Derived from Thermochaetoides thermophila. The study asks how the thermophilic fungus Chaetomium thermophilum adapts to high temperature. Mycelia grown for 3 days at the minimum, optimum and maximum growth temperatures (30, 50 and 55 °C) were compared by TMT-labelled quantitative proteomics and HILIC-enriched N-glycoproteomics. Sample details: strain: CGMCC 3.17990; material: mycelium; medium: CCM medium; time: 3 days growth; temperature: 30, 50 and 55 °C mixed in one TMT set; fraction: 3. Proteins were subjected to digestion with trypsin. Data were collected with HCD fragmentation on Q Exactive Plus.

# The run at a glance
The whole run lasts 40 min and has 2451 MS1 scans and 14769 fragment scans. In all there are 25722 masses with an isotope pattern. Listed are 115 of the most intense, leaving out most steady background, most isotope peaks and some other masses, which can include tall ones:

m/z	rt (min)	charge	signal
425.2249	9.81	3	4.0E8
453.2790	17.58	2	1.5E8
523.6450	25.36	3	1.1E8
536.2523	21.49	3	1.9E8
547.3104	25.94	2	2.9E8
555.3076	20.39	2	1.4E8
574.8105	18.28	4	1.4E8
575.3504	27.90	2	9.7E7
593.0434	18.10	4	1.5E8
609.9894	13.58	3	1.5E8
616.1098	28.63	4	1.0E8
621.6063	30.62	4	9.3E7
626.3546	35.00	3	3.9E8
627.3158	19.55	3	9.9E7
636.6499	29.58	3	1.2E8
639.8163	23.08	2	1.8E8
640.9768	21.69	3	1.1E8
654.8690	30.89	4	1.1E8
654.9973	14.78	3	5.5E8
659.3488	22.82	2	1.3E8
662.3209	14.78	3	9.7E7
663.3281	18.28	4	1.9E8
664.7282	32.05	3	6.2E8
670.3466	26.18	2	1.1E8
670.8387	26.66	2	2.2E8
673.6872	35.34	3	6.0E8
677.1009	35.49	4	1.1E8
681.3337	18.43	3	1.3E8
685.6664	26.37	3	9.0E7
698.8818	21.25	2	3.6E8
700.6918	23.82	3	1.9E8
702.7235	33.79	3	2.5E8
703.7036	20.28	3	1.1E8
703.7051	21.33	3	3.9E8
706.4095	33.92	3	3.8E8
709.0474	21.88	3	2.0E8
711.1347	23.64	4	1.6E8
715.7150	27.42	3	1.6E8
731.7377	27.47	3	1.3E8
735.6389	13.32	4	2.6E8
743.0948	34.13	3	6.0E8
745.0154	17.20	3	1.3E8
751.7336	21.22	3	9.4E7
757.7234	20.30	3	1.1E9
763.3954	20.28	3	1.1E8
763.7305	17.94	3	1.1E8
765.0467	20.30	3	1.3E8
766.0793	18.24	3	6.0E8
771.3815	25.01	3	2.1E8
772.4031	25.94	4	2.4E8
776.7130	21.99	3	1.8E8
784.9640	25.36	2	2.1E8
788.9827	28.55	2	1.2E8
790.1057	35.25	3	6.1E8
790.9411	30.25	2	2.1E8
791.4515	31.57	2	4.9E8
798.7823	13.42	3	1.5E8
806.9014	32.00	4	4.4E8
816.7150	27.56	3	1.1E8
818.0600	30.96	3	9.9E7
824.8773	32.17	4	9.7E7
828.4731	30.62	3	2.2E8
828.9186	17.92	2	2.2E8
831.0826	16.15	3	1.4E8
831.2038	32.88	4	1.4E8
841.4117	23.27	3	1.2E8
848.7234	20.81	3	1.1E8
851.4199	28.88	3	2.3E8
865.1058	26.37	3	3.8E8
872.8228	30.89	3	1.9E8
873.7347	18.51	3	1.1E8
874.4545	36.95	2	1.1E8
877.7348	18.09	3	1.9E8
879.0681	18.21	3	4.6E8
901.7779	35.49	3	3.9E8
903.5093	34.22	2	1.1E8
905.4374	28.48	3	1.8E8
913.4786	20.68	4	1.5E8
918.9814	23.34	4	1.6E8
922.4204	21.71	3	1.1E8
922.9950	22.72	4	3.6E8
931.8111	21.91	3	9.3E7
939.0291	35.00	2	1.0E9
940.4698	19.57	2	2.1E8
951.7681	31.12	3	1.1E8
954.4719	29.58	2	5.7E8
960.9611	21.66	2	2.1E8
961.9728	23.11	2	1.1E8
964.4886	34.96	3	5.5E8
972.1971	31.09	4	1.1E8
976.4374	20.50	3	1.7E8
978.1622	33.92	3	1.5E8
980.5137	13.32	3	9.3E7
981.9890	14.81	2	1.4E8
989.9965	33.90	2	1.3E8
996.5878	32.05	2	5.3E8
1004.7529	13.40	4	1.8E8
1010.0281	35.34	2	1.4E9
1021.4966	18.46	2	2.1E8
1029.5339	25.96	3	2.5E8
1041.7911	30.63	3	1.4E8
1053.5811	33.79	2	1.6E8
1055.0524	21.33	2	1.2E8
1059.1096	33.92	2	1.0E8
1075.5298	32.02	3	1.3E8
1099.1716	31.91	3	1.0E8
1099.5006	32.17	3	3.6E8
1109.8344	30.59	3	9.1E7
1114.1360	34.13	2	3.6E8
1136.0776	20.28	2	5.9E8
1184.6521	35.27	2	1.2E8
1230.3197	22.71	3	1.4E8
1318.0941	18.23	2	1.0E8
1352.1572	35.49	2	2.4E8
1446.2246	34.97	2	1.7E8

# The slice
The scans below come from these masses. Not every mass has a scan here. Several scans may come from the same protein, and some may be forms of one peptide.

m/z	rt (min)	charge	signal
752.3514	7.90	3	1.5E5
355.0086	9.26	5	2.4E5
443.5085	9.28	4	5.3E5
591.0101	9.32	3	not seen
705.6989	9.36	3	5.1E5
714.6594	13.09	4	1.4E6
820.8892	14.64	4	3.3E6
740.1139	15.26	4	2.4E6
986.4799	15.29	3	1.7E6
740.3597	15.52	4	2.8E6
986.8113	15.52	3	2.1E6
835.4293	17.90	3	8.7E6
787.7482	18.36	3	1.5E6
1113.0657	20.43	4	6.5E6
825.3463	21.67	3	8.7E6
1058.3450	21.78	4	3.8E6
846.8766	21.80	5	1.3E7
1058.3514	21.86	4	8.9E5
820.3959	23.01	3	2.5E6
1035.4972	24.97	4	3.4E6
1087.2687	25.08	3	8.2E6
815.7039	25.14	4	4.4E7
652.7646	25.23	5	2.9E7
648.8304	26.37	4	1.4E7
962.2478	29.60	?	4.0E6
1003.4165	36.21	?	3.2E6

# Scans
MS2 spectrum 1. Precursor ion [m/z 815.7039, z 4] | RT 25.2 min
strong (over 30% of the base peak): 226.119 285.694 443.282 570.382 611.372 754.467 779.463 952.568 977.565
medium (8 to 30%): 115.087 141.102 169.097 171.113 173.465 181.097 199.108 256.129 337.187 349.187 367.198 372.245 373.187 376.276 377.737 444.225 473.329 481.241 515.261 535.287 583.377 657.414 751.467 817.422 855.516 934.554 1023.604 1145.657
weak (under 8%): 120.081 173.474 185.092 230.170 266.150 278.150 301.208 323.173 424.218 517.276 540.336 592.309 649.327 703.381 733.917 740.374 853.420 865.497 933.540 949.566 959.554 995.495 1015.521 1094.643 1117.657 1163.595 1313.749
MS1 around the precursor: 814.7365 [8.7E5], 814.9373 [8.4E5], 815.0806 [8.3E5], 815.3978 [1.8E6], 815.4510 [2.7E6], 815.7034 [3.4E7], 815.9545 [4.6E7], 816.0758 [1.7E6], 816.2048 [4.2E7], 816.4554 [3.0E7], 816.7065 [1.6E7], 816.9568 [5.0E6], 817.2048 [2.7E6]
Peptide: [TMT6plex]-AAAPAPAPTPAPAPASPQPQFAAPTPSPPK[TMT6plex] - 99%
From: Pyruvate dehydrogenase complex protein X component, mitochondrial (CTHT_0025050, G0S5Q0, Chaetomium thermophilum)
Peaks accounted for:
y1	376.276
y2	473.329
y3	570.382
y3++	285.694
y4	657.414
y5	754.467
y5++	377.737
y6	855.516
y7	952.568
y8	1023.604
y9	1094.643
y12++	733.917
b1	301.208
b2	372.245
b3	443.282
b4	540.336
b5	611.372
b7	779.463
b9	977.565
b11	1145.657
b13	1313.749
y7-H2O	934.554
b9-H2O	959.554
a5	583.377
a7	751.467
a9	949.566
a11	1117.657
AP-CO internal	141.102
AP internal	169.097
PT-CO internal	171.113
PT-H2O internal	181.097
SP internal	185.092
PT internal	199.108
PQ internal	226.119
PAS internal	256.129
PAP internal	266.150
PQP internal	323.173
APAP internal	337.187
PAPT internal	367.198
PQF internal	373.187
PAPAS internal	424.218
PQFA internal	444.225
PASPQ internal	481.241
PQFAA internal	515.261
PAPAPT internal	535.287
imm. F	120.081
tag ion	230.170

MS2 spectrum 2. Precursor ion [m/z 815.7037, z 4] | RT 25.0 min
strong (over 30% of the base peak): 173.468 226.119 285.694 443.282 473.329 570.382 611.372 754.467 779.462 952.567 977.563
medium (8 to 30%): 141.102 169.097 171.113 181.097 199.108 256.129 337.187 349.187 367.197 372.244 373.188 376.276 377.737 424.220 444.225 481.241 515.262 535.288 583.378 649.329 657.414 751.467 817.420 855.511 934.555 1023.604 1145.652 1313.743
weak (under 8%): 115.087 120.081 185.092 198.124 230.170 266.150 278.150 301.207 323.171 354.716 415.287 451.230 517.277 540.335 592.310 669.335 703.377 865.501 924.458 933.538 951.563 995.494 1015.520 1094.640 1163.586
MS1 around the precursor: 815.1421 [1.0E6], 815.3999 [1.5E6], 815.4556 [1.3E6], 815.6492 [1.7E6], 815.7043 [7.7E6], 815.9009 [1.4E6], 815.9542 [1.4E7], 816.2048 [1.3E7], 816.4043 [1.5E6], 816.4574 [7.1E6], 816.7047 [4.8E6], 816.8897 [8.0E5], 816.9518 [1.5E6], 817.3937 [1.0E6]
Same precursor as scan 1 and at about the same time. The peaks in common include that scan's y3++, y4, y5, y5++, y6, y7, y8 and y9.
Peptide: [TMT6plex]-AAAPAPAPTPAPAPASPQPQFAAPTPSPPK[TMT6plex] - 99%
From: Pyruvate dehydrogenase complex protein X component, mitochondrial (CTHT_0025050, G0S5Q0, Chaetomium thermophilum)
Peaks accounted for:
y1	376.276
y2	473.329
y3	570.382
y3++	285.694
y4	657.414
y5	754.467
y5++	377.737
y6	855.511
y7	952.567
y8	1023.604
y9	1094.640
b1	301.207
b2	372.244
b3	443.282
b4	540.335
b5	611.372
b7	779.462
b9	977.563
b11	1145.652
b13	1313.743
y7-H2O	934.555
a3	415.287
a5	583.378
a7	751.467
AP-CO internal	141.102
AP internal	169.097
PT-CO internal	171.113
PT-H2O internal	181.097
SP internal	185.092
PQ-CO internal	198.124
PT internal	199.108
PQ internal	226.119
PAS internal	256.129
PAP internal	266.150
PQP internal	323.171
APAP internal	337.187
PAPT internal	367.197
PQF internal	373.188
PAPAS internal	424.220
PQFA internal	444.225
PQPQ internal	451.230
PASPQ internal	481.241
PQFAA internal	515.262
PAPAPT internal	535.288
PQPQFA internal	669.335
imm. F	120.081
tag ion	230.170

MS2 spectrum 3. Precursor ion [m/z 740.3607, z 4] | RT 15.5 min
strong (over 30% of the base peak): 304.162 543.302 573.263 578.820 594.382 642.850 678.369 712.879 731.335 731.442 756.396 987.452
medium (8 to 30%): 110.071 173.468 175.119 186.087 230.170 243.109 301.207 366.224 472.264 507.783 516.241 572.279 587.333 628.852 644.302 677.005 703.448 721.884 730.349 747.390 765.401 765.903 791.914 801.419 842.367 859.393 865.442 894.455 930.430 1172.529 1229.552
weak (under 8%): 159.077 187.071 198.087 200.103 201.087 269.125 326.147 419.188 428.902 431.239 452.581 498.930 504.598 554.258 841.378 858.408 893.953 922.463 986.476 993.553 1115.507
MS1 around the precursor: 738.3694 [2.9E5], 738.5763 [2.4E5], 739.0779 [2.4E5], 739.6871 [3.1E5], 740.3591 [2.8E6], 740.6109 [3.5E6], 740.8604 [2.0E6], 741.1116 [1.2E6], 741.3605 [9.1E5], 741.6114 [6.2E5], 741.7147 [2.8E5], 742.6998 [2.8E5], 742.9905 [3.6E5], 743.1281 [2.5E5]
Peptide: [TMT6plex]-APPVHPDAAAQASSAEGGQGAQSAGPN[Deamidated]ER - 99%
From: Uncharacterized protein (CTHT_0006400, G0RYE4, Chaetomium thermophilum)
Peaks accounted for:
y1	175.119
y2	304.162
y3	419.188
y4	516.241
y5	573.263
y6	644.302
y7	731.335
y8	859.393
y9	930.430
y10	987.452
y11	1115.507
y12	1172.529
y13	1229.552
b1	301.207
b4	594.382
b5	731.442
b5++	366.224
b7++	472.264
b8++	507.783
b9++	543.302
b10++	578.820
b11++	642.850
b12++	678.369
b13++	721.884
b14++	765.401
b16++	865.442
b17++	893.953
b18++	922.463
y8-H2O	841.378
y8-NH3	842.367
b13-H2O++	712.879
b14-H2O++	756.396
b15-H2O++	791.914
a5	703.448
AS internal	159.077
GQ internal	186.087
DA internal	187.071
AQ internal	200.103
AE internal	201.087
GGQ internal	243.109
PPVH internal	431.239
PDAAAQ internal	554.258
imm. H	110.071
tag ion	230.170
b14++ iso1	765.903
b17++ iso1	894.455

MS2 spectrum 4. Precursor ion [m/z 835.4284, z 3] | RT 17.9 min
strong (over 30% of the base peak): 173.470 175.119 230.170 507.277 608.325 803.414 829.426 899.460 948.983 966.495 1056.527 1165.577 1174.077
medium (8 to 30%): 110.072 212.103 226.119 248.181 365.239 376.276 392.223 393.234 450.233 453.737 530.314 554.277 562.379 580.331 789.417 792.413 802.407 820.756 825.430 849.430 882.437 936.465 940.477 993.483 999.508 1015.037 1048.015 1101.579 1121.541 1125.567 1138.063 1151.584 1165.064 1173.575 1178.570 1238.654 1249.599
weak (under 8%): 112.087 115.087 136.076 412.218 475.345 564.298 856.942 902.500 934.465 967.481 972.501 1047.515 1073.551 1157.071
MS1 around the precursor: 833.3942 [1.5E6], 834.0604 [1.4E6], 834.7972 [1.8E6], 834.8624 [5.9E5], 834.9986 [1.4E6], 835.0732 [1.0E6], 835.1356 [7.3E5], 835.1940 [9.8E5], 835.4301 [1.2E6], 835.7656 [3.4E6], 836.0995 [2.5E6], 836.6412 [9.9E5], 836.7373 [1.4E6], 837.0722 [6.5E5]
Peptide: [TMT6plex]-YNTPSGSGQQISRPPSGLSGER - 99%
From: Putative GTP binding protein (CTHT_0027820, G0S788, Chaetomium thermophilum)
Peaks accounted for:
y1	175.119
y8	802.407
y9	899.460
y9++	450.233
y17++	856.942
y19++	948.983
y20++	999.508
y21++	1056.527
b1	393.234
b2	507.277
b3	608.325
b5	792.413
b6	849.430
b7	936.465
b8	993.483
b9	1121.541
b10	1249.599
b13++	803.414
b17++	972.501
b21++	1165.577
y9-NH3	882.437
y11-NH3	1125.567
y12-NH3	1238.654
y19-NH3++	940.477
y21-H2O++	1047.515
y21-NH3++	1048.015
b21-NH3++	1157.071
a1	365.239
a3	580.331
precursor-H2O+++	829.426
imm. R-NH3	112.087
imm. Y	136.076
tag ion	230.170

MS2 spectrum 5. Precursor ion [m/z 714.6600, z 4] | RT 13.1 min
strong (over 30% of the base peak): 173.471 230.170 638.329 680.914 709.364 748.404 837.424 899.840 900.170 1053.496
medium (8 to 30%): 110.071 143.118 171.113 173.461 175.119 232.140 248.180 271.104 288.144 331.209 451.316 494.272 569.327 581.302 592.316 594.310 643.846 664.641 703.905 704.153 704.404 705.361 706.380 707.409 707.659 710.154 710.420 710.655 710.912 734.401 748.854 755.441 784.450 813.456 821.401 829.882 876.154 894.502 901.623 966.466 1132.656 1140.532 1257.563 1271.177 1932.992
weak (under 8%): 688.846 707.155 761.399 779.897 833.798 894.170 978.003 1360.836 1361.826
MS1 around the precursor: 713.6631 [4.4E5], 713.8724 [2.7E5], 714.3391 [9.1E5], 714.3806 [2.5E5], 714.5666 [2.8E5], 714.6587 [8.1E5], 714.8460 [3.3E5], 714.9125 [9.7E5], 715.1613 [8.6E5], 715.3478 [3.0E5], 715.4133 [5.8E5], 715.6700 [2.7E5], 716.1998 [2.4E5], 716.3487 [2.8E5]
Peptide: [TMT6plex]-STSSPSSSSTK[TMT6plex]PSSSTPAK[TMT6plex]K[TMT6plex] - 90%
From: RNA polymerase II subunit B1 CTD phosphatase RPAP2 homolog (CTHT_0037780, G0S870, Chaetomium thermophilum)
Peaks accounted for:
y4	901.623
y4++	451.316
y9++	680.914
y16++	1132.656
y16+++	755.441
y17+++	784.450
y18+++	813.456
b4	592.316
b11++	748.404
b16++	978.003
precursor-H2O++++	710.154
tag ion	230.170

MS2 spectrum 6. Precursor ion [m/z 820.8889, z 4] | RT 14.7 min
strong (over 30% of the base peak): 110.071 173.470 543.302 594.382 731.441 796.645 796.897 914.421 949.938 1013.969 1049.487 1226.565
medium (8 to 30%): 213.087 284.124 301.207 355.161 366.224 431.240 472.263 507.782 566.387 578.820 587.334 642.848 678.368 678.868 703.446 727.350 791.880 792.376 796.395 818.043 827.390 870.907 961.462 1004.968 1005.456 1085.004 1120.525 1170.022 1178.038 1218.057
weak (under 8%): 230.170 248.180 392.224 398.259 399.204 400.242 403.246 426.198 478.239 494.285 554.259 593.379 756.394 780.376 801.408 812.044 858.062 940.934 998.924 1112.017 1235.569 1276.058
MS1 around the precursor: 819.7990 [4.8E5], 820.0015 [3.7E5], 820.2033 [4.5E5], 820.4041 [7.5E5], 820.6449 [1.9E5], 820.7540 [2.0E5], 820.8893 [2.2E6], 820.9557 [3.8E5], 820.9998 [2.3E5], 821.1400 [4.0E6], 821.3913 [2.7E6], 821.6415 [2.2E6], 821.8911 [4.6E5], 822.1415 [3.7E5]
Compared with scan 3, this peptide measures about 322.11 Da heavier. The peaks in common include that scan's b5, b5++, b7++, b8++, b9++, b10++, b11++ and b12++.
Peptide: [TMT6plex]-APPVHPDAAAQASSAEGGQGAQSAGPNERS[Phospho]R - 95%
From: Uncharacterized protein (CTHT_0006400, G0RYE4, Chaetomium thermophilum)
Peaks accounted for:
y20++	998.924
b1	301.207
b2	398.259
b4	594.382
b5	731.441
b5++	366.224
b7++	472.263
b8++	507.782
b9++	543.302
b10++	578.820
b11++	642.848
b12++	678.368
y3-H3PO4	400.242
y7-H3PO4++	399.204
y9-H3PO4++	478.239
y15-H3PO4++	727.350
y17-H3PO4++	827.390
y18-H3PO4++	870.907
y19-H3PO4++	914.421
y20-H3PO4++	949.938
y21-H3PO4++	1013.969
y22-H3PO4++	1049.487
y23-H3PO4++	1085.004
y24-H3PO4++	1120.525
y25-H3PO4++	1178.038
y26-H3PO4++	1226.565
b14-H2O++	756.394
a4	566.387
a5	703.446
precursor-H3PO4++++	796.395
PD internal	213.087
PDA internal	284.124
PDAA internal	355.161
PDAAA internal	426.198
PPVH internal	431.240
PDAAAQ internal	554.259
imm. H	110.071
tag ion	230.170
b12++ iso1	678.868
precursor-H3PO4++++ iso1	796.645
precursor-H3PO4++++ iso2	796.897

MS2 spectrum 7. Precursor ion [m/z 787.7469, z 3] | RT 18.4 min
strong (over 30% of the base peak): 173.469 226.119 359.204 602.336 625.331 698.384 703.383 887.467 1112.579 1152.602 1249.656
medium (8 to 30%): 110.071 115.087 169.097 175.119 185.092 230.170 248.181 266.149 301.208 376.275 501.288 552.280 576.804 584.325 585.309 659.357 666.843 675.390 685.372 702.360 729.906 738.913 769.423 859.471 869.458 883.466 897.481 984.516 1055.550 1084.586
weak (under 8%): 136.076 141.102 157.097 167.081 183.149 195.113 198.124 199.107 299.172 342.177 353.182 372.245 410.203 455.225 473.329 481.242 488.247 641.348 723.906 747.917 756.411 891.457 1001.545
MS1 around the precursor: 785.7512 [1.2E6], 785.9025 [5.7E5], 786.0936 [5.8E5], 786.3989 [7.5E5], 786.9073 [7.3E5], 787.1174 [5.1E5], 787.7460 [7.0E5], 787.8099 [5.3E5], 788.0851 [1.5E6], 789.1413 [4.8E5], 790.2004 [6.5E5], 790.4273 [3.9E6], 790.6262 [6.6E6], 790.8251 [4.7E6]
Peptide: [TMT6plex]-AAETTPSPQPPASQAPIEPSR - 99%
From: Lysophospholipase (CTHT_0032470, G0S571, Chaetomium thermophilum)
Peaks accounted for:
y1	175.119
y3	359.204
y4	488.247
y6	698.384
y7	769.423
y8	897.481
y10	1055.550
y11	1152.602
y11++	576.804
y12	1249.656
y12++	625.331
b1	301.208
b2	372.245
b3	501.288
b4	602.336
b5	703.383
b7	887.467
b8	984.516
b9	1112.579
y3-NH3	342.177
b4-H2O	584.325
b5-H2O	685.372
b7-H2O	869.458
a5	675.390
a7	859.471
a9	1084.586
PA-CO internal	141.102
PS-CO internal	157.097
PS-H2O internal	167.081
PA internal	169.097
PS internal	185.092
PP internal	195.113
PQ-CO internal	198.124
TP internal	199.107
PQ internal	226.119
PPA internal	266.149
PPAS internal	353.182
PSPQ internal	410.203
PASQA internal	455.225
PPASQ internal	481.242
PPASQA internal	552.280
tag ion	230.170

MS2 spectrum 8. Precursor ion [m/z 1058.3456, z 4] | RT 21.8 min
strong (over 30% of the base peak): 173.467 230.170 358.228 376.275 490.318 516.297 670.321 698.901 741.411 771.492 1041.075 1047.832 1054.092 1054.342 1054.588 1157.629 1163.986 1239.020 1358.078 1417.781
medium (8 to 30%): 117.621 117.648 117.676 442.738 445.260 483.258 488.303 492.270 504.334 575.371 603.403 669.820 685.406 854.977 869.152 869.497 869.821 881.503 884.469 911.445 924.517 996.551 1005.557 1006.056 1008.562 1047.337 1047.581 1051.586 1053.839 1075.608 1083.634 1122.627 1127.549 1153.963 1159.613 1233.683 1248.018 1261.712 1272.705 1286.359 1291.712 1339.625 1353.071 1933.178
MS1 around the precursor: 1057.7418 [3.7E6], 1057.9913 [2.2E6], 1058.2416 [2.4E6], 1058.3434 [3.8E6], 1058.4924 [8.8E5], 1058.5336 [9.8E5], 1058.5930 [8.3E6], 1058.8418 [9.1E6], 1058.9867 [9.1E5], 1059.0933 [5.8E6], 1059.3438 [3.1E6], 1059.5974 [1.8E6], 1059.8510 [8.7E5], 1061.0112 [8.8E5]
Peptide: [TMT6plex]-QSAPGAPGSGK[TMT6plex]PSQTTVAPIGTRPSVTSAPTNPALNK[TMT6plex] - 90%
From: Uncharacterized protein (CTHT_0006400, G0RYE4, Chaetomium thermophilum)
Peaks accounted for:
y1	376.275
y2	490.318
y3	603.403
y5	771.492
y8	1083.634
y19++	1075.608
y23++	1261.712
y26++	1417.781
y31+++	1163.986
y34+++	1239.020
y36+++	1291.712
b1	358.228
b2	445.260
b3	516.297
b6	741.411
b11++	698.901
b14++	854.977
b17++	1005.557
b18++	1041.075
b23+++	869.152
b32+++	1153.963
b17-H2O++	996.551
a3	488.303
precursor-H2O++++	1053.839
precursor-NH3++++	1054.092
tag ion	230.170
b17++ iso1	1006.056
precursor-NH3++++ iso1	1054.342
precursor-NH3++++ iso2	1054.588

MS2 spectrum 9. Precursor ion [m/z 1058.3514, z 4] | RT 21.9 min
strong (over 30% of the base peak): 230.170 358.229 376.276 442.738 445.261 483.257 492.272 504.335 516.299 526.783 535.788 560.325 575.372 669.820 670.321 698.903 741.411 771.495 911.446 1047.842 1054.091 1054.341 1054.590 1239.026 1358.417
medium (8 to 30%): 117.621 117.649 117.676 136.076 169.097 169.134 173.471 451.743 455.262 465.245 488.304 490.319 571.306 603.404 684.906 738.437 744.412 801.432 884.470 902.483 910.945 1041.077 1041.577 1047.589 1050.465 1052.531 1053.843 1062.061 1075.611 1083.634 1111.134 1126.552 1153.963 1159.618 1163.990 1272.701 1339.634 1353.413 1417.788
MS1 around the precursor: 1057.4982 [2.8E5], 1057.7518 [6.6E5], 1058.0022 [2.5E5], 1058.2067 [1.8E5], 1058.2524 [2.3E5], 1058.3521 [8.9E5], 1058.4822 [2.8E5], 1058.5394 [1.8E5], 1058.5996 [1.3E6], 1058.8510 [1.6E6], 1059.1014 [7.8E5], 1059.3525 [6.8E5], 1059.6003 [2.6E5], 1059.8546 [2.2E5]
The same precursor as scan 8 and at about the same time. Recurring here: scan 8's y2, y3, y5, y8, y19++, y26++, y31+++ and y34+++.
Peptide: [TMT6plex]-QSAPGAPGSGK[TMT6plex]PSQTTVAPIGTRPSVTSAPTNPALNK[TMT6plex] - 90%
From: Uncharacterized protein (CTHT_0006400, G0RYE4, Chaetomium thermophilum)
Peaks accounted for:
y1	376.276
y2	490.319
y3	603.404
y5	771.495
y8	1083.634
y19++	1075.611
y20++	1111.134
y26++	1417.788
y31+++	1163.990
y34+++	1239.026
b1	358.229
b2	445.261
b3	516.299
b6	741.411
b11++	698.903
b18++	1041.077
b32+++	1153.963
a3	488.304
precursor-H2O++++	1053.843
precursor-NH3++++	1054.091
tag ion	230.170
b18++ iso1	1041.577
precursor-NH3++++ iso1	1054.341
precursor-NH3++++ iso2	1054.590

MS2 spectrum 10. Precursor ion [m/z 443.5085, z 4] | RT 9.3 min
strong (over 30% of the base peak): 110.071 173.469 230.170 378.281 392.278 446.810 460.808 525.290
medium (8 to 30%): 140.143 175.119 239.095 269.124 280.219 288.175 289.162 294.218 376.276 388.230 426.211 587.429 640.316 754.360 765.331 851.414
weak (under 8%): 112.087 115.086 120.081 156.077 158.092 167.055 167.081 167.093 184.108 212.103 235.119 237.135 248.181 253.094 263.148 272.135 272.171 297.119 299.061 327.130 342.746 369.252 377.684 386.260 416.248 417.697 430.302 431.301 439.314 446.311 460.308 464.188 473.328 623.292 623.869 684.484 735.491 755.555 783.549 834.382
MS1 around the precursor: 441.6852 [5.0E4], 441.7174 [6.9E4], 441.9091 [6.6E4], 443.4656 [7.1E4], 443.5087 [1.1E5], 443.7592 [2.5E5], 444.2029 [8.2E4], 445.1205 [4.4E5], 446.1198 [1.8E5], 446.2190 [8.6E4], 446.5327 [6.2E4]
Peptide: [TMT6plex]-K[TMT6plex]PVHPNDHVNR - 99%
From: fumarate hydratase (CTHT_0012530, G0S168, Chaetomium thermophilum)
Peaks accounted for:
y1	175.119
y2	289.162
y3	388.230
y4	525.290
y4++	263.148
y5	640.316
y6	754.360
y6++	377.684
y7	851.414
y7++	426.211
b1	587.429
b1++	294.218
b2	684.484
b2++	342.746
b3	783.549
b3++	392.278
b4++	460.808
b7++	623.869
b7+++	416.248
y1-NH3	158.092
y2-NH3	272.135
y5-NH3	623.292
y7-NH3	834.382
y7-NH3++	417.697
a3	755.555
PN-CO internal	184.108
PN internal	212.103
HP internal	235.119
VH internal	237.135
DH internal	253.094
PND internal	327.130
HPND internal	464.188
imm. H	110.071
imm. R-NH3	112.087
tag ion	230.170

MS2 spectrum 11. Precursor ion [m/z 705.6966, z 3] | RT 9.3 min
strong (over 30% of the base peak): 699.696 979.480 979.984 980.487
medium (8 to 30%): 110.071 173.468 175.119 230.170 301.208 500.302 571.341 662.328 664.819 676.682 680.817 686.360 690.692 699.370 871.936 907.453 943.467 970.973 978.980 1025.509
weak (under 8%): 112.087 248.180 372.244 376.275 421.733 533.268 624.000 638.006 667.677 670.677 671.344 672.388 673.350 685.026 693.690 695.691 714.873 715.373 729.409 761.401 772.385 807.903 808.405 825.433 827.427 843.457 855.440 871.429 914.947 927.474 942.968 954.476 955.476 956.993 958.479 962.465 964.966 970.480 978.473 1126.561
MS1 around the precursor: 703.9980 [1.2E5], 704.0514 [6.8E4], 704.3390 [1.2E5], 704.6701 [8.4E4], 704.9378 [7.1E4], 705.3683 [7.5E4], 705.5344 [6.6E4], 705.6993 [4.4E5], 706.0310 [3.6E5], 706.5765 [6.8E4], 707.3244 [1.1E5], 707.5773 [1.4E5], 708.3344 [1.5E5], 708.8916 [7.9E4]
Peptide: [TMT6plex]-AAQATGNQTAERPQAQSR as its M+1 isotope - 90%
From: Uncharacterized protein (CTHT_0040120, G0S8S0, Chaetomium thermophilum)
Peaks accounted for:
y1	175.119
y6	686.360
y7++	421.733
y14++	772.385
y15++	807.903
y16++	871.936
y17++	907.453
b1	301.208
b2	372.244
b3	500.302
b4	571.341
b5	672.388
b6	729.409
b7	843.457
b12++	714.873
b14++	827.427
b17++	970.480
y9-NH3	1025.509
b7-H2O	825.433
b8-NH3	954.476
b10-NH3	1126.561
precursor-H2O+++	699.370
precursor-NH3+++	699.696
imm. R-NH3	112.087
tag ion	230.170
b12++ iso1	715.373
y15++ iso1	808.405
b8-NH3 iso1	955.476

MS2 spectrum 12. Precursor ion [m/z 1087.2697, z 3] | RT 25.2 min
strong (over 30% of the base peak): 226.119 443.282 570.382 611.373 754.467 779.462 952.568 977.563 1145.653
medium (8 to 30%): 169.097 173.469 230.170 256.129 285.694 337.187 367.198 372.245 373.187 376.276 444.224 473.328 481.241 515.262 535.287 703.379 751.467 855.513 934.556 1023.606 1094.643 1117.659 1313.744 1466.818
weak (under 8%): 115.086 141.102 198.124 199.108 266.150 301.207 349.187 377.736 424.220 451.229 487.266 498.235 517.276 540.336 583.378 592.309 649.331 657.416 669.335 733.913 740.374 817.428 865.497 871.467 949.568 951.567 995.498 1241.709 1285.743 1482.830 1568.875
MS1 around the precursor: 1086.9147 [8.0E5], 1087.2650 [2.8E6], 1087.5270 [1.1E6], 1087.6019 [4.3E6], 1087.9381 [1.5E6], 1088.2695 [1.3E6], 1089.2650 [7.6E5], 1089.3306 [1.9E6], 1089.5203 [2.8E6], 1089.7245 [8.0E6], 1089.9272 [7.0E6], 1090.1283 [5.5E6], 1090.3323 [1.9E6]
The same neutral mass as scan 1, in a different charge state and at about the same time. Recurring here: that scan's y4, y5, y5++, y6, y7, y8, y9 and y12++.
Peptide: [TMT6plex]-AAAPAPAPTPAPAPASPQPQFAAPTPSPPK[TMT6plex] - 99%
From: Pyruvate dehydrogenase complex protein X component, mitochondrial (CTHT_0025050, G0S5Q0, Chaetomium thermophilum)
Peaks accounted for:
y1	376.276
y2	473.328
y3	570.382
y3++	285.694
y4	657.416
y5	754.467
y5++	377.736
y6	855.513
y7	952.568
y8	1023.606
y9	1094.643
y10	1241.709
y12	1466.818
y12++	733.913
b1	301.207
b2	372.245
b3	443.282
b4	540.336
b5	611.373
b7	779.462
b9	977.563
b11	1145.653
b13	1313.744
b16	1568.875
y7-H2O	934.556
a5	583.378
a7	751.467
a9	949.568
a11	1117.659
a13	1285.743
AP-CO internal	141.102
AP internal	169.097
PQ-CO internal	198.124
PT internal	199.108
PQ internal	226.119
PAS internal	256.129
PAP internal	266.150
APAP internal	337.187
PAPT internal	367.198
PQF internal	373.187
PAPAS internal	424.220
PQFA internal	444.224
PQPQ internal	451.229
PASPQ internal	481.241
PQFAA internal	515.262
PAPAPT internal	535.287
PQPQFA internal	669.335
tag ion	230.170

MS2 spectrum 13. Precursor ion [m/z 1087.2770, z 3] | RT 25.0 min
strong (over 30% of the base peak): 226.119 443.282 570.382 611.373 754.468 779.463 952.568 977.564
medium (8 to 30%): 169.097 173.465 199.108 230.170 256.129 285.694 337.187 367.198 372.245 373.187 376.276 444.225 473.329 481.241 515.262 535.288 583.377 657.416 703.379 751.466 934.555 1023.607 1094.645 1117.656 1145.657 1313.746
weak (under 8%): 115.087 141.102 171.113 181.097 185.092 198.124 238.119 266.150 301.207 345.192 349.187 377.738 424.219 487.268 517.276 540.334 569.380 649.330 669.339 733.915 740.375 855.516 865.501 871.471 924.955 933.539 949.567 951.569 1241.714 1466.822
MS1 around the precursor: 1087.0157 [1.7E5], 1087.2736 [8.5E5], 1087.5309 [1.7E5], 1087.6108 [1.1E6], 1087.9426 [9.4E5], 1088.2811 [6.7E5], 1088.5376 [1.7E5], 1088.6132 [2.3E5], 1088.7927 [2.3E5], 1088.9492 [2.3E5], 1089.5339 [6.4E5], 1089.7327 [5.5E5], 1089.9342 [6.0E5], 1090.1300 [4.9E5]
The same precursor as scan 12 and at about the same time. The peaks in common include scan 12's y5++, y6, y7, y8, y9, y10, y12 and y12++.
Peptide: [TMT6plex]-AAAPAPAPTPAPAPASPQPQFAAPTPSPPK[TMT6plex] - 90%
From: Pyruvate dehydrogenase complex protein X component, mitochondrial (CTHT_0025050, G0S5Q0, Chaetomium thermophilum)
Peaks accounted for:
y1	376.276
y2	473.329
y3	570.382
y3++	285.694
y4	657.416
y5	754.468
y5++	377.738
y6	855.516
y7	952.568
y8	1023.607
y9	1094.645
y10	1241.714
y12	1466.822
y12++	733.915
b1	301.207
b2	372.245
b3	443.282
b4	540.334
b5	611.373
b7	779.463
b9	977.564
b11	1145.657
b13	1313.746
y7-H2O	934.555
a5	583.377
a7	751.466
a9	949.567
a11	1117.656
AP-CO internal	141.102
AP internal	169.097
PT-CO internal	171.113
PT-H2O internal	181.097
SP internal	185.092
PQ-CO internal	198.124
PT internal	199.108
PQ internal	226.119
PAS-H2O internal	238.119
PAS internal	256.129
PAP internal	266.150
APAP internal	337.187
PAPT internal	367.198
PQF internal	373.187
PAPAS internal	424.219
PQFA internal	444.225
PASPQ internal	481.241
PQFAA internal	515.262
PAPAPT internal	535.288
PQPQFA internal	669.339
tag ion	230.170

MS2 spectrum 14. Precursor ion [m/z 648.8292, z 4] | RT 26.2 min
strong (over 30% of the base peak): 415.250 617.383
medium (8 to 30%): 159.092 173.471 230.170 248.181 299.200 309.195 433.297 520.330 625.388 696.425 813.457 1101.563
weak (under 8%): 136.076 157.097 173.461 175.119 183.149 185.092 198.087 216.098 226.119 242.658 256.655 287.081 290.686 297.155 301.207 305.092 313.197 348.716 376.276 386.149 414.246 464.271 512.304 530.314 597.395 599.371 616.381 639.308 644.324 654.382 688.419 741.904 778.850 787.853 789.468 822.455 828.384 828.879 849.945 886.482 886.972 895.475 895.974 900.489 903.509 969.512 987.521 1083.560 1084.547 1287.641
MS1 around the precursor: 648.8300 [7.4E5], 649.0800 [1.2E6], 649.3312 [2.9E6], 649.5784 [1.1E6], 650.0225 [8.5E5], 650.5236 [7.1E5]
Peptide: [TMT6plex]-ANPIANSSN[Deamidated]WC[Carbamidomethyl]GSVNTAPSGK[TMT6plex] as its M+1 isotope - 55% / [TMT6plex]-ANPIAN[Deamidated]SSNWC[Carbamidomethyl]GSVNTAPSGK[TMT6plex] as its M+1 isotope - 30%
From: Uncharacterized protein (CTHT_0046820, G0S9R2, Chaetomium thermophilum)
Peaks accounted for under the best match:
y1	376.276
y2	433.297
y3	520.330
y4	617.383
y4++	309.195
y5	688.419
y6	789.468
y7	903.509
b1	301.207
b2	415.250
b3	512.304
b4	625.388
b5	696.425
y4-H2O	599.371
y7-NH3	886.482
a4	597.395
precursor-NH3++++	644.324
PS-CO internal	157.097
PS internal	185.092
NT-H2O internal	198.087
NT internal	216.098
C[Carbamidomethyl]GS-H2O internal	287.081
C[Carbamidomethyl]GS internal	305.092
imm. W	159.092
tag ion	230.170

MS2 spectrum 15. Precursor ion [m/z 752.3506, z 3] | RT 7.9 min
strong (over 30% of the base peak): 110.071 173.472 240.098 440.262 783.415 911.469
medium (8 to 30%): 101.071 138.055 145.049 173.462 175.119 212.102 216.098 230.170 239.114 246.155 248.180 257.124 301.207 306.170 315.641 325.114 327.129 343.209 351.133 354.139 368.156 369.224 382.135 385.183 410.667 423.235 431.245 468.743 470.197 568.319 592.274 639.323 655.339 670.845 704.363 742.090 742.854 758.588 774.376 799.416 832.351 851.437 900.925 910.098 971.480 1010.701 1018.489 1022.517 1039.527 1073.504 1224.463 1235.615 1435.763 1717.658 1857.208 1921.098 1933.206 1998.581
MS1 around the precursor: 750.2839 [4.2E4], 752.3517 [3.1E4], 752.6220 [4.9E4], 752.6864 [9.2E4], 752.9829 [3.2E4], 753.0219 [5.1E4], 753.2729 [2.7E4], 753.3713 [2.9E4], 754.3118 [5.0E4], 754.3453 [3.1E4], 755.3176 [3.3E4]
Peptide: AGSNSASQEQQQQQSQQPPAR - 99%
From: Putative GTP binding protein (CTHT_0027820, G0S788, Chaetomium thermophilum)
Peaks accounted for:
y1	175.119
y2	246.155
y3	343.209
y4	440.262
y5	568.319
y7	783.415
y8	911.469
y9	1039.527
b3	216.098
y4-NH3	423.235
y11-H2O++	639.323
b6-H2O	470.197
a2	101.071
QQQ internal	385.183

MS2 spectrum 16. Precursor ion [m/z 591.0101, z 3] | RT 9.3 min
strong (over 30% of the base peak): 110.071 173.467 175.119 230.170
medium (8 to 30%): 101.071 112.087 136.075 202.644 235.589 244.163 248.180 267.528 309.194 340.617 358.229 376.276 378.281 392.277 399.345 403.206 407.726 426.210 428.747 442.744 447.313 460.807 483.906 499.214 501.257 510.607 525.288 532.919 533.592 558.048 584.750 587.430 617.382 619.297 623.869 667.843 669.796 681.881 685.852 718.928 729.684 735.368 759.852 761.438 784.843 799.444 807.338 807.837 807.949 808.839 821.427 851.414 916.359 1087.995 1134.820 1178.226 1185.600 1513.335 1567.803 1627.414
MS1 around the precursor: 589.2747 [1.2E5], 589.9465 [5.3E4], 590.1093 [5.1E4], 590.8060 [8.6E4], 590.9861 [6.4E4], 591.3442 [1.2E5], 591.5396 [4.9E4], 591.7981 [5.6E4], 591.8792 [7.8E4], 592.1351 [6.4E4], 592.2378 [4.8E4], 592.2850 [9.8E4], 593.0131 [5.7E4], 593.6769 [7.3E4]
Same neutral mass as scan 10, at another charge and at about the same time. Shared peaks include that scan's b1, b3++, b4++, b7++, y1, y4, y7 and y7++.
Peptide: [TMT6plex]-K[TMT6plex]PVHPNDHVNR - 95%
From: fumarate hydratase (CTHT_0012530, G0S168, Chaetomium thermophilum)
Peaks accounted for:
y1	175.119
y4	525.288
y7	851.414
y7++	426.210
b1	587.430
b3++	392.277
b4++	460.807
b7++	623.869
imm. H	110.071
imm. R-NH3	112.087
tag ion	230.170

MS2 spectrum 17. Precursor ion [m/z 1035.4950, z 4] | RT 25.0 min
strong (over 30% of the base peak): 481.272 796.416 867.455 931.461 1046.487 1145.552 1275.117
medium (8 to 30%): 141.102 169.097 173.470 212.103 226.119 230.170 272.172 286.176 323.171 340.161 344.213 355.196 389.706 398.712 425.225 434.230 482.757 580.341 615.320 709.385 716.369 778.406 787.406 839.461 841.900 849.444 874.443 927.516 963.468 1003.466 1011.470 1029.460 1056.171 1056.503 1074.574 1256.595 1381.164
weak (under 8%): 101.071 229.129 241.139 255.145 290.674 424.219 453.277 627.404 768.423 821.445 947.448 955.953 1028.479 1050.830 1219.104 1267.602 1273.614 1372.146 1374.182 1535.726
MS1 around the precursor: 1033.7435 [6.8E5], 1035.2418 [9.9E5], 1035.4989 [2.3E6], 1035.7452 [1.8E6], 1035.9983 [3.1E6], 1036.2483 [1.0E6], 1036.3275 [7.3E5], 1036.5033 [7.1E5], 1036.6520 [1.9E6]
Peptide: no peptide assigned

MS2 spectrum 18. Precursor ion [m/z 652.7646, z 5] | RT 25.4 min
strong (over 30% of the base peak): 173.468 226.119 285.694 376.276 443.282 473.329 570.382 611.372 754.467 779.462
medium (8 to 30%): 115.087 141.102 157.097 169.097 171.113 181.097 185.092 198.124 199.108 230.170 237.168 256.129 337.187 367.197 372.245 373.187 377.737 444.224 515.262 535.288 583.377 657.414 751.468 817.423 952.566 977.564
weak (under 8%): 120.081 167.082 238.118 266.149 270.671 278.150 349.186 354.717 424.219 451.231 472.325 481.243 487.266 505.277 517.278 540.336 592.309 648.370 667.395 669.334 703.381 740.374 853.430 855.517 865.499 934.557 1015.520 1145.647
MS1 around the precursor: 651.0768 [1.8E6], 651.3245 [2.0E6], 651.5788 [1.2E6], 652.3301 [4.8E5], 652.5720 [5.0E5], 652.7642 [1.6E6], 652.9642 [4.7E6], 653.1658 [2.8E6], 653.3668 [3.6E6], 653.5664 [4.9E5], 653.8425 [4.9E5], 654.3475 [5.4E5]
Same neutral mass as scan 1, in a different charge state and at about the same time. Recurring here: scan 1's y2, y3, y3++, y4, y5, y5++, y6 and y7.
Peptide: [TMT6plex]-AAAPAPAPTPAPAPASPQPQFAAPTPSPPK[TMT6plex] - 90%
From: Pyruvate dehydrogenase complex protein X component, mitochondrial (CTHT_0025050, G0S5Q0, Chaetomium thermophilum)
Peaks accounted for:
y1	376.276
y2	473.329
y2++	237.168
y3	570.382
y3++	285.694
y4	657.414
y5	754.467
y5++	377.737
y6	855.517
y7	952.566
b2	372.245
b3	443.282
b4	540.336
b5	611.372
b7	779.462
b9	977.564
b11	1145.647
y7-H2O	934.557
a5	583.377
a7	751.468
AP-CO internal	141.102
SP-CO internal	157.097
SP-H2O internal	167.082
AP internal	169.097
PT-CO internal	171.113
PT-H2O internal	181.097
SP internal	185.092
PQ-CO internal	198.124
PT internal	199.108
PQ internal	226.119
PAS-H2O internal	238.118
PAS internal	256.129
PAP internal	266.149
APAP internal	337.187
PAPT internal	367.197
PQF internal	373.187
PAPAS internal	424.219
PQFA internal	444.224
PQPQ internal	451.231
PASPQ internal	481.243
PAPAPA internal	505.277
PQFAA internal	515.262
PAPAPT internal	535.288
PQPQFA internal	669.334
imm. F	120.081
tag ion	230.170

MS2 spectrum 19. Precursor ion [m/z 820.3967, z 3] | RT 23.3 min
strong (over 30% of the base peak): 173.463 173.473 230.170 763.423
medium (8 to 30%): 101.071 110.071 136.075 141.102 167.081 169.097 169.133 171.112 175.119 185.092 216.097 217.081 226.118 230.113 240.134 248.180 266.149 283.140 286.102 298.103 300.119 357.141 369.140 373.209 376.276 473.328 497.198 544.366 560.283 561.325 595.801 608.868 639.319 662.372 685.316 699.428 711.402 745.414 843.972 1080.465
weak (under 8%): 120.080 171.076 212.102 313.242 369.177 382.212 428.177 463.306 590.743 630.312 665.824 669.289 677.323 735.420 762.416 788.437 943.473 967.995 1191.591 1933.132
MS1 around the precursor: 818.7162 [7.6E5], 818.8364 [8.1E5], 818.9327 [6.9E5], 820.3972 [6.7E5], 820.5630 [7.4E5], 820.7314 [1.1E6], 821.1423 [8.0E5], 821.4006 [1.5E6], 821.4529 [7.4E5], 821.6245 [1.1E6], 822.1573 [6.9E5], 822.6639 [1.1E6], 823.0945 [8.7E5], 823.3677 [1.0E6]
Peptide: [TMT6plex]-LAM[Oxidation]TTPSN[Deamidated]GASAVVSTSDSTTQS - 55%
From: Altered inheritance of mitochondria protein 41 (AIM41, G0S860, Chaetomium thermophilum), if the peptide is right
Peaks accounted for:
b3	561.325
b4	662.372
b5	763.423
y2-H2O	216.097
y2-NH3	217.081
b5-CH4SO	699.428
b5-H2O	745.414
imm. Q	101.071
tag ion	230.170

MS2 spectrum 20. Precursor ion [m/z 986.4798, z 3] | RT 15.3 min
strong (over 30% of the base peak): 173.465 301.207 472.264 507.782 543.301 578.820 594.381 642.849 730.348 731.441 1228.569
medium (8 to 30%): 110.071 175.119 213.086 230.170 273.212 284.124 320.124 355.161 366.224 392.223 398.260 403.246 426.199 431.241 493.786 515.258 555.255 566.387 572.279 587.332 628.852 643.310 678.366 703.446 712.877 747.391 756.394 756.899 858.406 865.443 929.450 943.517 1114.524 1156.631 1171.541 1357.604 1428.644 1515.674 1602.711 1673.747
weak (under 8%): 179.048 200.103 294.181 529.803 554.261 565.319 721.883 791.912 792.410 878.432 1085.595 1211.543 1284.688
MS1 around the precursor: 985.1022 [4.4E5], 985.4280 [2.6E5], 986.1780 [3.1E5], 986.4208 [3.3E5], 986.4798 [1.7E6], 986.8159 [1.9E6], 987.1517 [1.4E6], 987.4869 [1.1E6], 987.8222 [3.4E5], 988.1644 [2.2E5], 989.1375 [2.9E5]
Relative to scan 3, this peptide measures about 1.00 Da lighter. Recurring here: scan 3's b8++, b9++, b10++, b11++, b12++, b13++, b16++ and y1. Moved by the same mass: scan 3's y5 to 572.279, y6 to 643.310, y7 to 730.348, y8 to 858.406, y9 to 929.450.
Peptide: [TMT6plex]-APPVHPDAAAQASSAEGGQGAQSAGPNER - 99%
From: Uncharacterized protein (CTHT_0006400, G0RYE4, Chaetomium thermophilum)
Peaks accounted for:
y1	175.119
y4	515.258
y5	572.279
y6	643.310
y7	730.348
y8	858.406
y9	929.450
y11	1114.524
y12	1171.541
y13	1228.569
y14	1357.604
y15	1428.644
y16	1515.674
y17	1602.711
y18	1673.747
b1	301.207
b2	398.260
b4	594.381
b5	731.441
b5++	366.224
b7	943.517
b7++	472.264
b8++	507.782
b9	1085.595
b9++	543.301
b10	1156.631
b10++	578.820
b11	1284.688
b11++	642.849
b12++	678.366
b13++	721.883
b16++	865.443
y5-NH3	555.255
y13-NH3	1211.543
b13-H2O++	712.877
b14-H2O++	756.394
b15-H2O++	791.912
b15-NH3++	792.410
a1	273.212
a4	566.387
a5	703.446
AQ internal	200.103
PD internal	213.086
PDA internal	284.124
PPV internal	294.181
PDAA internal	355.161
PDAAA internal	426.199
PPVH internal	431.241
PDAAAQ internal	554.261
imm. H	110.071
tag ion	230.170
b14-H2O++ iso1	756.899

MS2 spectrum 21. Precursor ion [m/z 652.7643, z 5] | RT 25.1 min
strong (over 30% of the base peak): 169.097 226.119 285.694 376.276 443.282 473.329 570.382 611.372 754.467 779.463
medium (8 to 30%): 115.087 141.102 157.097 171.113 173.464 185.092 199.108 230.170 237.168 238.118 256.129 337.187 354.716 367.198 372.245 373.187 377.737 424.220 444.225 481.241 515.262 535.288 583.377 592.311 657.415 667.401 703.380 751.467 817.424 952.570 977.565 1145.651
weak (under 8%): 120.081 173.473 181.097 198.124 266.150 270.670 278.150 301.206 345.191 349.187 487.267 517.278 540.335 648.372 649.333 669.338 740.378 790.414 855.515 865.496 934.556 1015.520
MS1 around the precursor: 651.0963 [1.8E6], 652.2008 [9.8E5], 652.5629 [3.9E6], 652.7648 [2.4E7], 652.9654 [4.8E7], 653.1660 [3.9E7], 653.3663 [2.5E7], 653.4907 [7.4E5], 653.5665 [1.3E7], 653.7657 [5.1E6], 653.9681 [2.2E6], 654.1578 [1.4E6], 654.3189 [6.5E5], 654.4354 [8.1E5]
Same neutral mass as scan 2, at another charge and at about the same time. Shared peaks include that scan's y2, y3, y3++, y4, y5, y5++, y6 and y7.
Peptide: [TMT6plex]-AAAPAPAPTPAPAPASPQPQFAAPTPSPPK[TMT6plex] - 99%
From: Pyruvate dehydrogenase complex protein X component, mitochondrial (CTHT_0025050, G0S5Q0, Chaetomium thermophilum)
Peaks accounted for:
y1	376.276
y2	473.329
y2++	237.168
y3	570.382
y3++	285.694
y4	657.415
y5	754.467
y5++	377.737
y6	855.515
y7	952.570
b1	301.206
b2	372.245
b3	443.282
b4	540.335
b5	611.372
b7	779.463
b9	977.565
b11	1145.651
y7-H2O	934.556
a5	583.377
a7	751.467
AP-CO internal	141.102
SP-CO internal	157.097
AP internal	169.097
PT-CO internal	171.113
PT-H2O internal	181.097
SP internal	185.092
PQ-CO internal	198.124
PT internal	199.108
PQ internal	226.119
PAS-H2O internal	238.118
PAS internal	256.129
PAP internal	266.150
APAP internal	337.187
PAPT internal	367.198
PQF internal	373.187
PAPAS internal	424.220
PQFA internal	444.225
PASPQ internal	481.241
PQFAA internal	515.262
PAPAPT internal	535.288
PQPQFA internal	669.338
imm. F	120.081
tag ion	230.170

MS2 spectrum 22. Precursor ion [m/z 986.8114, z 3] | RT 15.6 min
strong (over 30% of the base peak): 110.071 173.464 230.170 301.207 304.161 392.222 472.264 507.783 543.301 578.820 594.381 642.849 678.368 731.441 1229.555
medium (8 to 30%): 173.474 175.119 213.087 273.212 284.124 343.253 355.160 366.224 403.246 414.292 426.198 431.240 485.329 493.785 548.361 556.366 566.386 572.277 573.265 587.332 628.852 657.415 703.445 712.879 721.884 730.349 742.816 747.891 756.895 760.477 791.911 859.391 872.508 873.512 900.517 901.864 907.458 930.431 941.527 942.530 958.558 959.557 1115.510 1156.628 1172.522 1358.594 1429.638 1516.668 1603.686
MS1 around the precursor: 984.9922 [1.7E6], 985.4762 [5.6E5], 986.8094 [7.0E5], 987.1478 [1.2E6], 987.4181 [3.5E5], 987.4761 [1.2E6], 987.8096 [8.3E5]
Same neutral mass as scan 3, at another charge and at about the same time. Recurring here: that scan's y1, y2, y5, y8, y9, y11, y12 and y13.
Peptide: [TMT6plex]-APPVHPDAAAQASSAEGGQGAQSAGPN[Deamidated]ER - 60% / [TMT6plex]-APPVHPDAAAQASSAEGGQGAQ[Deamidated]SAGPNER - 35%
From: Uncharacterized protein (CTHT_0006400, G0RYE4, Chaetomium thermophilum)
Peaks accounted for under the best match:
y1	175.119
y2	304.161
y5	573.265
y8	859.391
y9	930.431
y11	1115.510
y12	1172.522
y13	1229.555
y14	1358.594
y15	1429.638
y16	1516.668
y17	1603.686
b1	301.207
b4	594.381
b5	731.441
b5++	366.224
b7++	472.264
b8++	507.783
b9++	543.301
b10	1156.628
b10++	578.820
b11++	642.849
b12++	678.368
b13++	721.884
b13-H2O++	712.879
b15-H2O++	791.911
a1	273.212
a4	566.386
a5	703.445
PD internal	213.087
PDA internal	284.124
PDAA internal	355.160
PDAAA internal	426.198
PPVH internal	431.240
imm. H	110.071
tag ion	230.170

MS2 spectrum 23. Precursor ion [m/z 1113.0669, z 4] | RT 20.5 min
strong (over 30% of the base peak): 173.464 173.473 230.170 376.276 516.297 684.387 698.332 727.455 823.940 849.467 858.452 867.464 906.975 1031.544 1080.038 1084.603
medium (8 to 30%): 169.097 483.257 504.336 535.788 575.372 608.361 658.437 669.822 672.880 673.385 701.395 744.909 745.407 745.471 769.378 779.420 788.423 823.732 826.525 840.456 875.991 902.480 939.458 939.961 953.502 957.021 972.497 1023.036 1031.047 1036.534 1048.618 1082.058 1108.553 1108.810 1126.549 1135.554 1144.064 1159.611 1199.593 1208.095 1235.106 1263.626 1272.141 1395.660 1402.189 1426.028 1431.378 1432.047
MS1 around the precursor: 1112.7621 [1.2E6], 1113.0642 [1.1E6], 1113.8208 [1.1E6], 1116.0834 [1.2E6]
Peptide: [TMT6plex]-VK[TMT6plex]GESAGQEGSSASATQQQSQMDESFK[TMT6plex]ENSAEAK[TMT6plex] as its M+1 isotope - 75% / [TMT6plex]-VK[TMT6plex]GESAGQEGSSASATQ[Deamidated]QQSQMDESFK[TMT6plex]ENSAEAK[TMT6plex] - 10% / [TMT6plex]-VK[TMT6plex]GESAGQEGSSASATQQ[Deamidated]QSQMDESFK[TMT6plex]ENSAEAK[TMT6plex] - 5%
From: Serine-threonine rich protein (CTHT_0037230, G0S7W5, Chaetomium thermophilum)
Peaks accounted for under the best match:
y1	376.276
y11++	849.467
y12++	906.975
y13++	972.497
y14++	1036.534
y15++	1080.038
y16++	1144.064
y17++	1208.095
y18++	1272.141
b8++	608.361
b9++	672.880
b10++	701.395
b11++	744.909
b12++	788.423
b13++	823.940
b14++	867.464
b16++	953.502
y11-H2O++	840.456
y16-NH3++	1135.554
y17-NH3++	1199.593
y18-NH3++	1263.626
b12-H2O++	779.420
b14-H2O++	858.452
precursor-NH3++++	1108.553
tag ion	230.170
b9++ iso1	673.385
b11++ iso1	745.407
precursor-NH3++++ iso1	1108.810

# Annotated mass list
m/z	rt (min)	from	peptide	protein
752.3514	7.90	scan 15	AGSNSASQEQQQQQSQQPPAR	Putative GTP binding protein (G0S788)
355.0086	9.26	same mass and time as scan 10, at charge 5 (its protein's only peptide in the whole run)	[TMT6plex]-K[TMT6plex]PVHPNDHVNR	fumarate hydratase (G0S168) (rests on one peptide)
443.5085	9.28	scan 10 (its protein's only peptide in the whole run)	[TMT6plex]-K[TMT6plex]PVHPNDHVNR	fumarate hydratase (G0S168) (rests on one peptide)
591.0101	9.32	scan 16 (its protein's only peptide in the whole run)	[TMT6plex]-K[TMT6plex]PVHPNDHVNR	fumarate hydratase (G0S168) (rests on one peptide)
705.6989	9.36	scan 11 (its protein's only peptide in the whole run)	[TMT6plex]-AAQATGNQTAERPQAQSR as its M+1 isotope	Uncharacterized protein (G0S8S0) (rests on one peptide)
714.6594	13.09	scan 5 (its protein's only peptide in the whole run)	[TMT6plex]-STSSPSSSSTK[TMT6plex]PSSSTPAK[TMT6plex]K[TMT6plex]	RNA polymerase II subunit B1 CTD phosphatase RPAP2 homolog (G0S870) (rests on one peptide)
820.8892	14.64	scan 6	[TMT6plex]-APPVHPDAAAQASSAEGGQGAQSAGPNERS[Phospho]R	Uncharacterized protein (G0RYE4)
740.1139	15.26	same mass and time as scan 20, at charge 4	[TMT6plex]-APPVHPDAAAQASSAEGGQGAQSAGPNER	Uncharacterized protein (G0RYE4)
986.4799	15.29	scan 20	[TMT6plex]-APPVHPDAAAQASSAEGGQGAQSAGPNER	Uncharacterized protein (G0RYE4)
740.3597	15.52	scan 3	[TMT6plex]-APPVHPDAAAQASSAEGGQGAQSAGPN[Deamidated]ER	Uncharacterized protein (G0RYE4)
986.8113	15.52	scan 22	[TMT6plex]-APPVHPDAAAQASSAEGGQGAQSAGPN[Deamidated]ER (site uncertain)	Uncharacterized protein (G0RYE4)
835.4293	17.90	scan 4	[TMT6plex]-YNTPSGSGQQISRPPSGLSGER	Putative GTP binding protein (G0S788)
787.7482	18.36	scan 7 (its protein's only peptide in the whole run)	[TMT6plex]-AAETTPSPQPPASQAPIEPSR	Lysophospholipase (G0S571) (rests on one peptide)
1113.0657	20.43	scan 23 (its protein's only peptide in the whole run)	[TMT6plex]-VK[TMT6plex]GESAGQEGSSASATQQQSQMDESFK[TMT6plex]ENSAEAK[TMT6plex] as its M+1 isotope (uncertain)	Serine-threonine rich protein (G0S7W5) (rests on one peptide)
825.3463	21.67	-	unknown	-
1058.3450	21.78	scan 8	[TMT6plex]-QSAPGAPGSGK[TMT6plex]PSQTTVAPIGTRPSVTSAPTNPALNK[TMT6plex]	Uncharacterized protein (G0RYE4)
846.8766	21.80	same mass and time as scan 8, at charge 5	[TMT6plex]-QSAPGAPGSGK[TMT6plex]PSQTTVAPIGTRPSVTSAPTNPALNK[TMT6plex]	Uncharacterized protein (G0RYE4)
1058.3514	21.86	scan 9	[TMT6plex]-QSAPGAPGSGK[TMT6plex]PSQTTVAPIGTRPSVTSAPTNPALNK[TMT6plex]	Uncharacterized protein (G0RYE4)
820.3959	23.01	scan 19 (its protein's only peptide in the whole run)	[TMT6plex]-LAM[Oxidation]TTPSN[Deamidated]GASAVVSTSDSTTQS (uncertain)	AIM41, if the peptide is right (rests on one peptide)
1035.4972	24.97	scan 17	unknown	-
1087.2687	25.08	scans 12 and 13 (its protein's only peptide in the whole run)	[TMT6plex]-AAAPAPAPTPAPAPASPQPQFAAPTPSPPK[TMT6plex]	CTHT_0025050 (rests on one peptide)
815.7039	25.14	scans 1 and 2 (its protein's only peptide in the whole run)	[TMT6plex]-AAAPAPAPTPAPAPASPQPQFAAPTPSPPK[TMT6plex]	CTHT_0025050 (rests on one peptide)
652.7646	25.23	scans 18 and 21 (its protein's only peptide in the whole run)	[TMT6plex]-AAAPAPAPTPAPAPASPQPQFAAPTPSPPK[TMT6plex]	CTHT_0025050 (rests on one peptide)
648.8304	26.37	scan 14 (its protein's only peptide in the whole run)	[TMT6plex]-ANPIANSSN[Deamidated]WC[Carbamidomethyl]GSVNTAPSGK[TMT6plex] as its M+1 isotope (uncertain)	Uncharacterized protein (G0S9R2) (rests on one peptide)
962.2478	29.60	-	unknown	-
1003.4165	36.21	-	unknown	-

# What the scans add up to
- Scans 3, 6, 8, 9, 20 and 22: 3 peptides of Uncharacterized protein (CTHT_0006400, G0RYE4, Chaetomium thermophilum). These scans cover residues 246-276 and 319-355 of its 424 residues.
- Scans 4 and 15: 2 peptides of Putative GTP binding protein (CTHT_0027820, G0S788, Chaetomium thermophilum). These scans cover residues 65-86 and 98-118 of its 310 residues.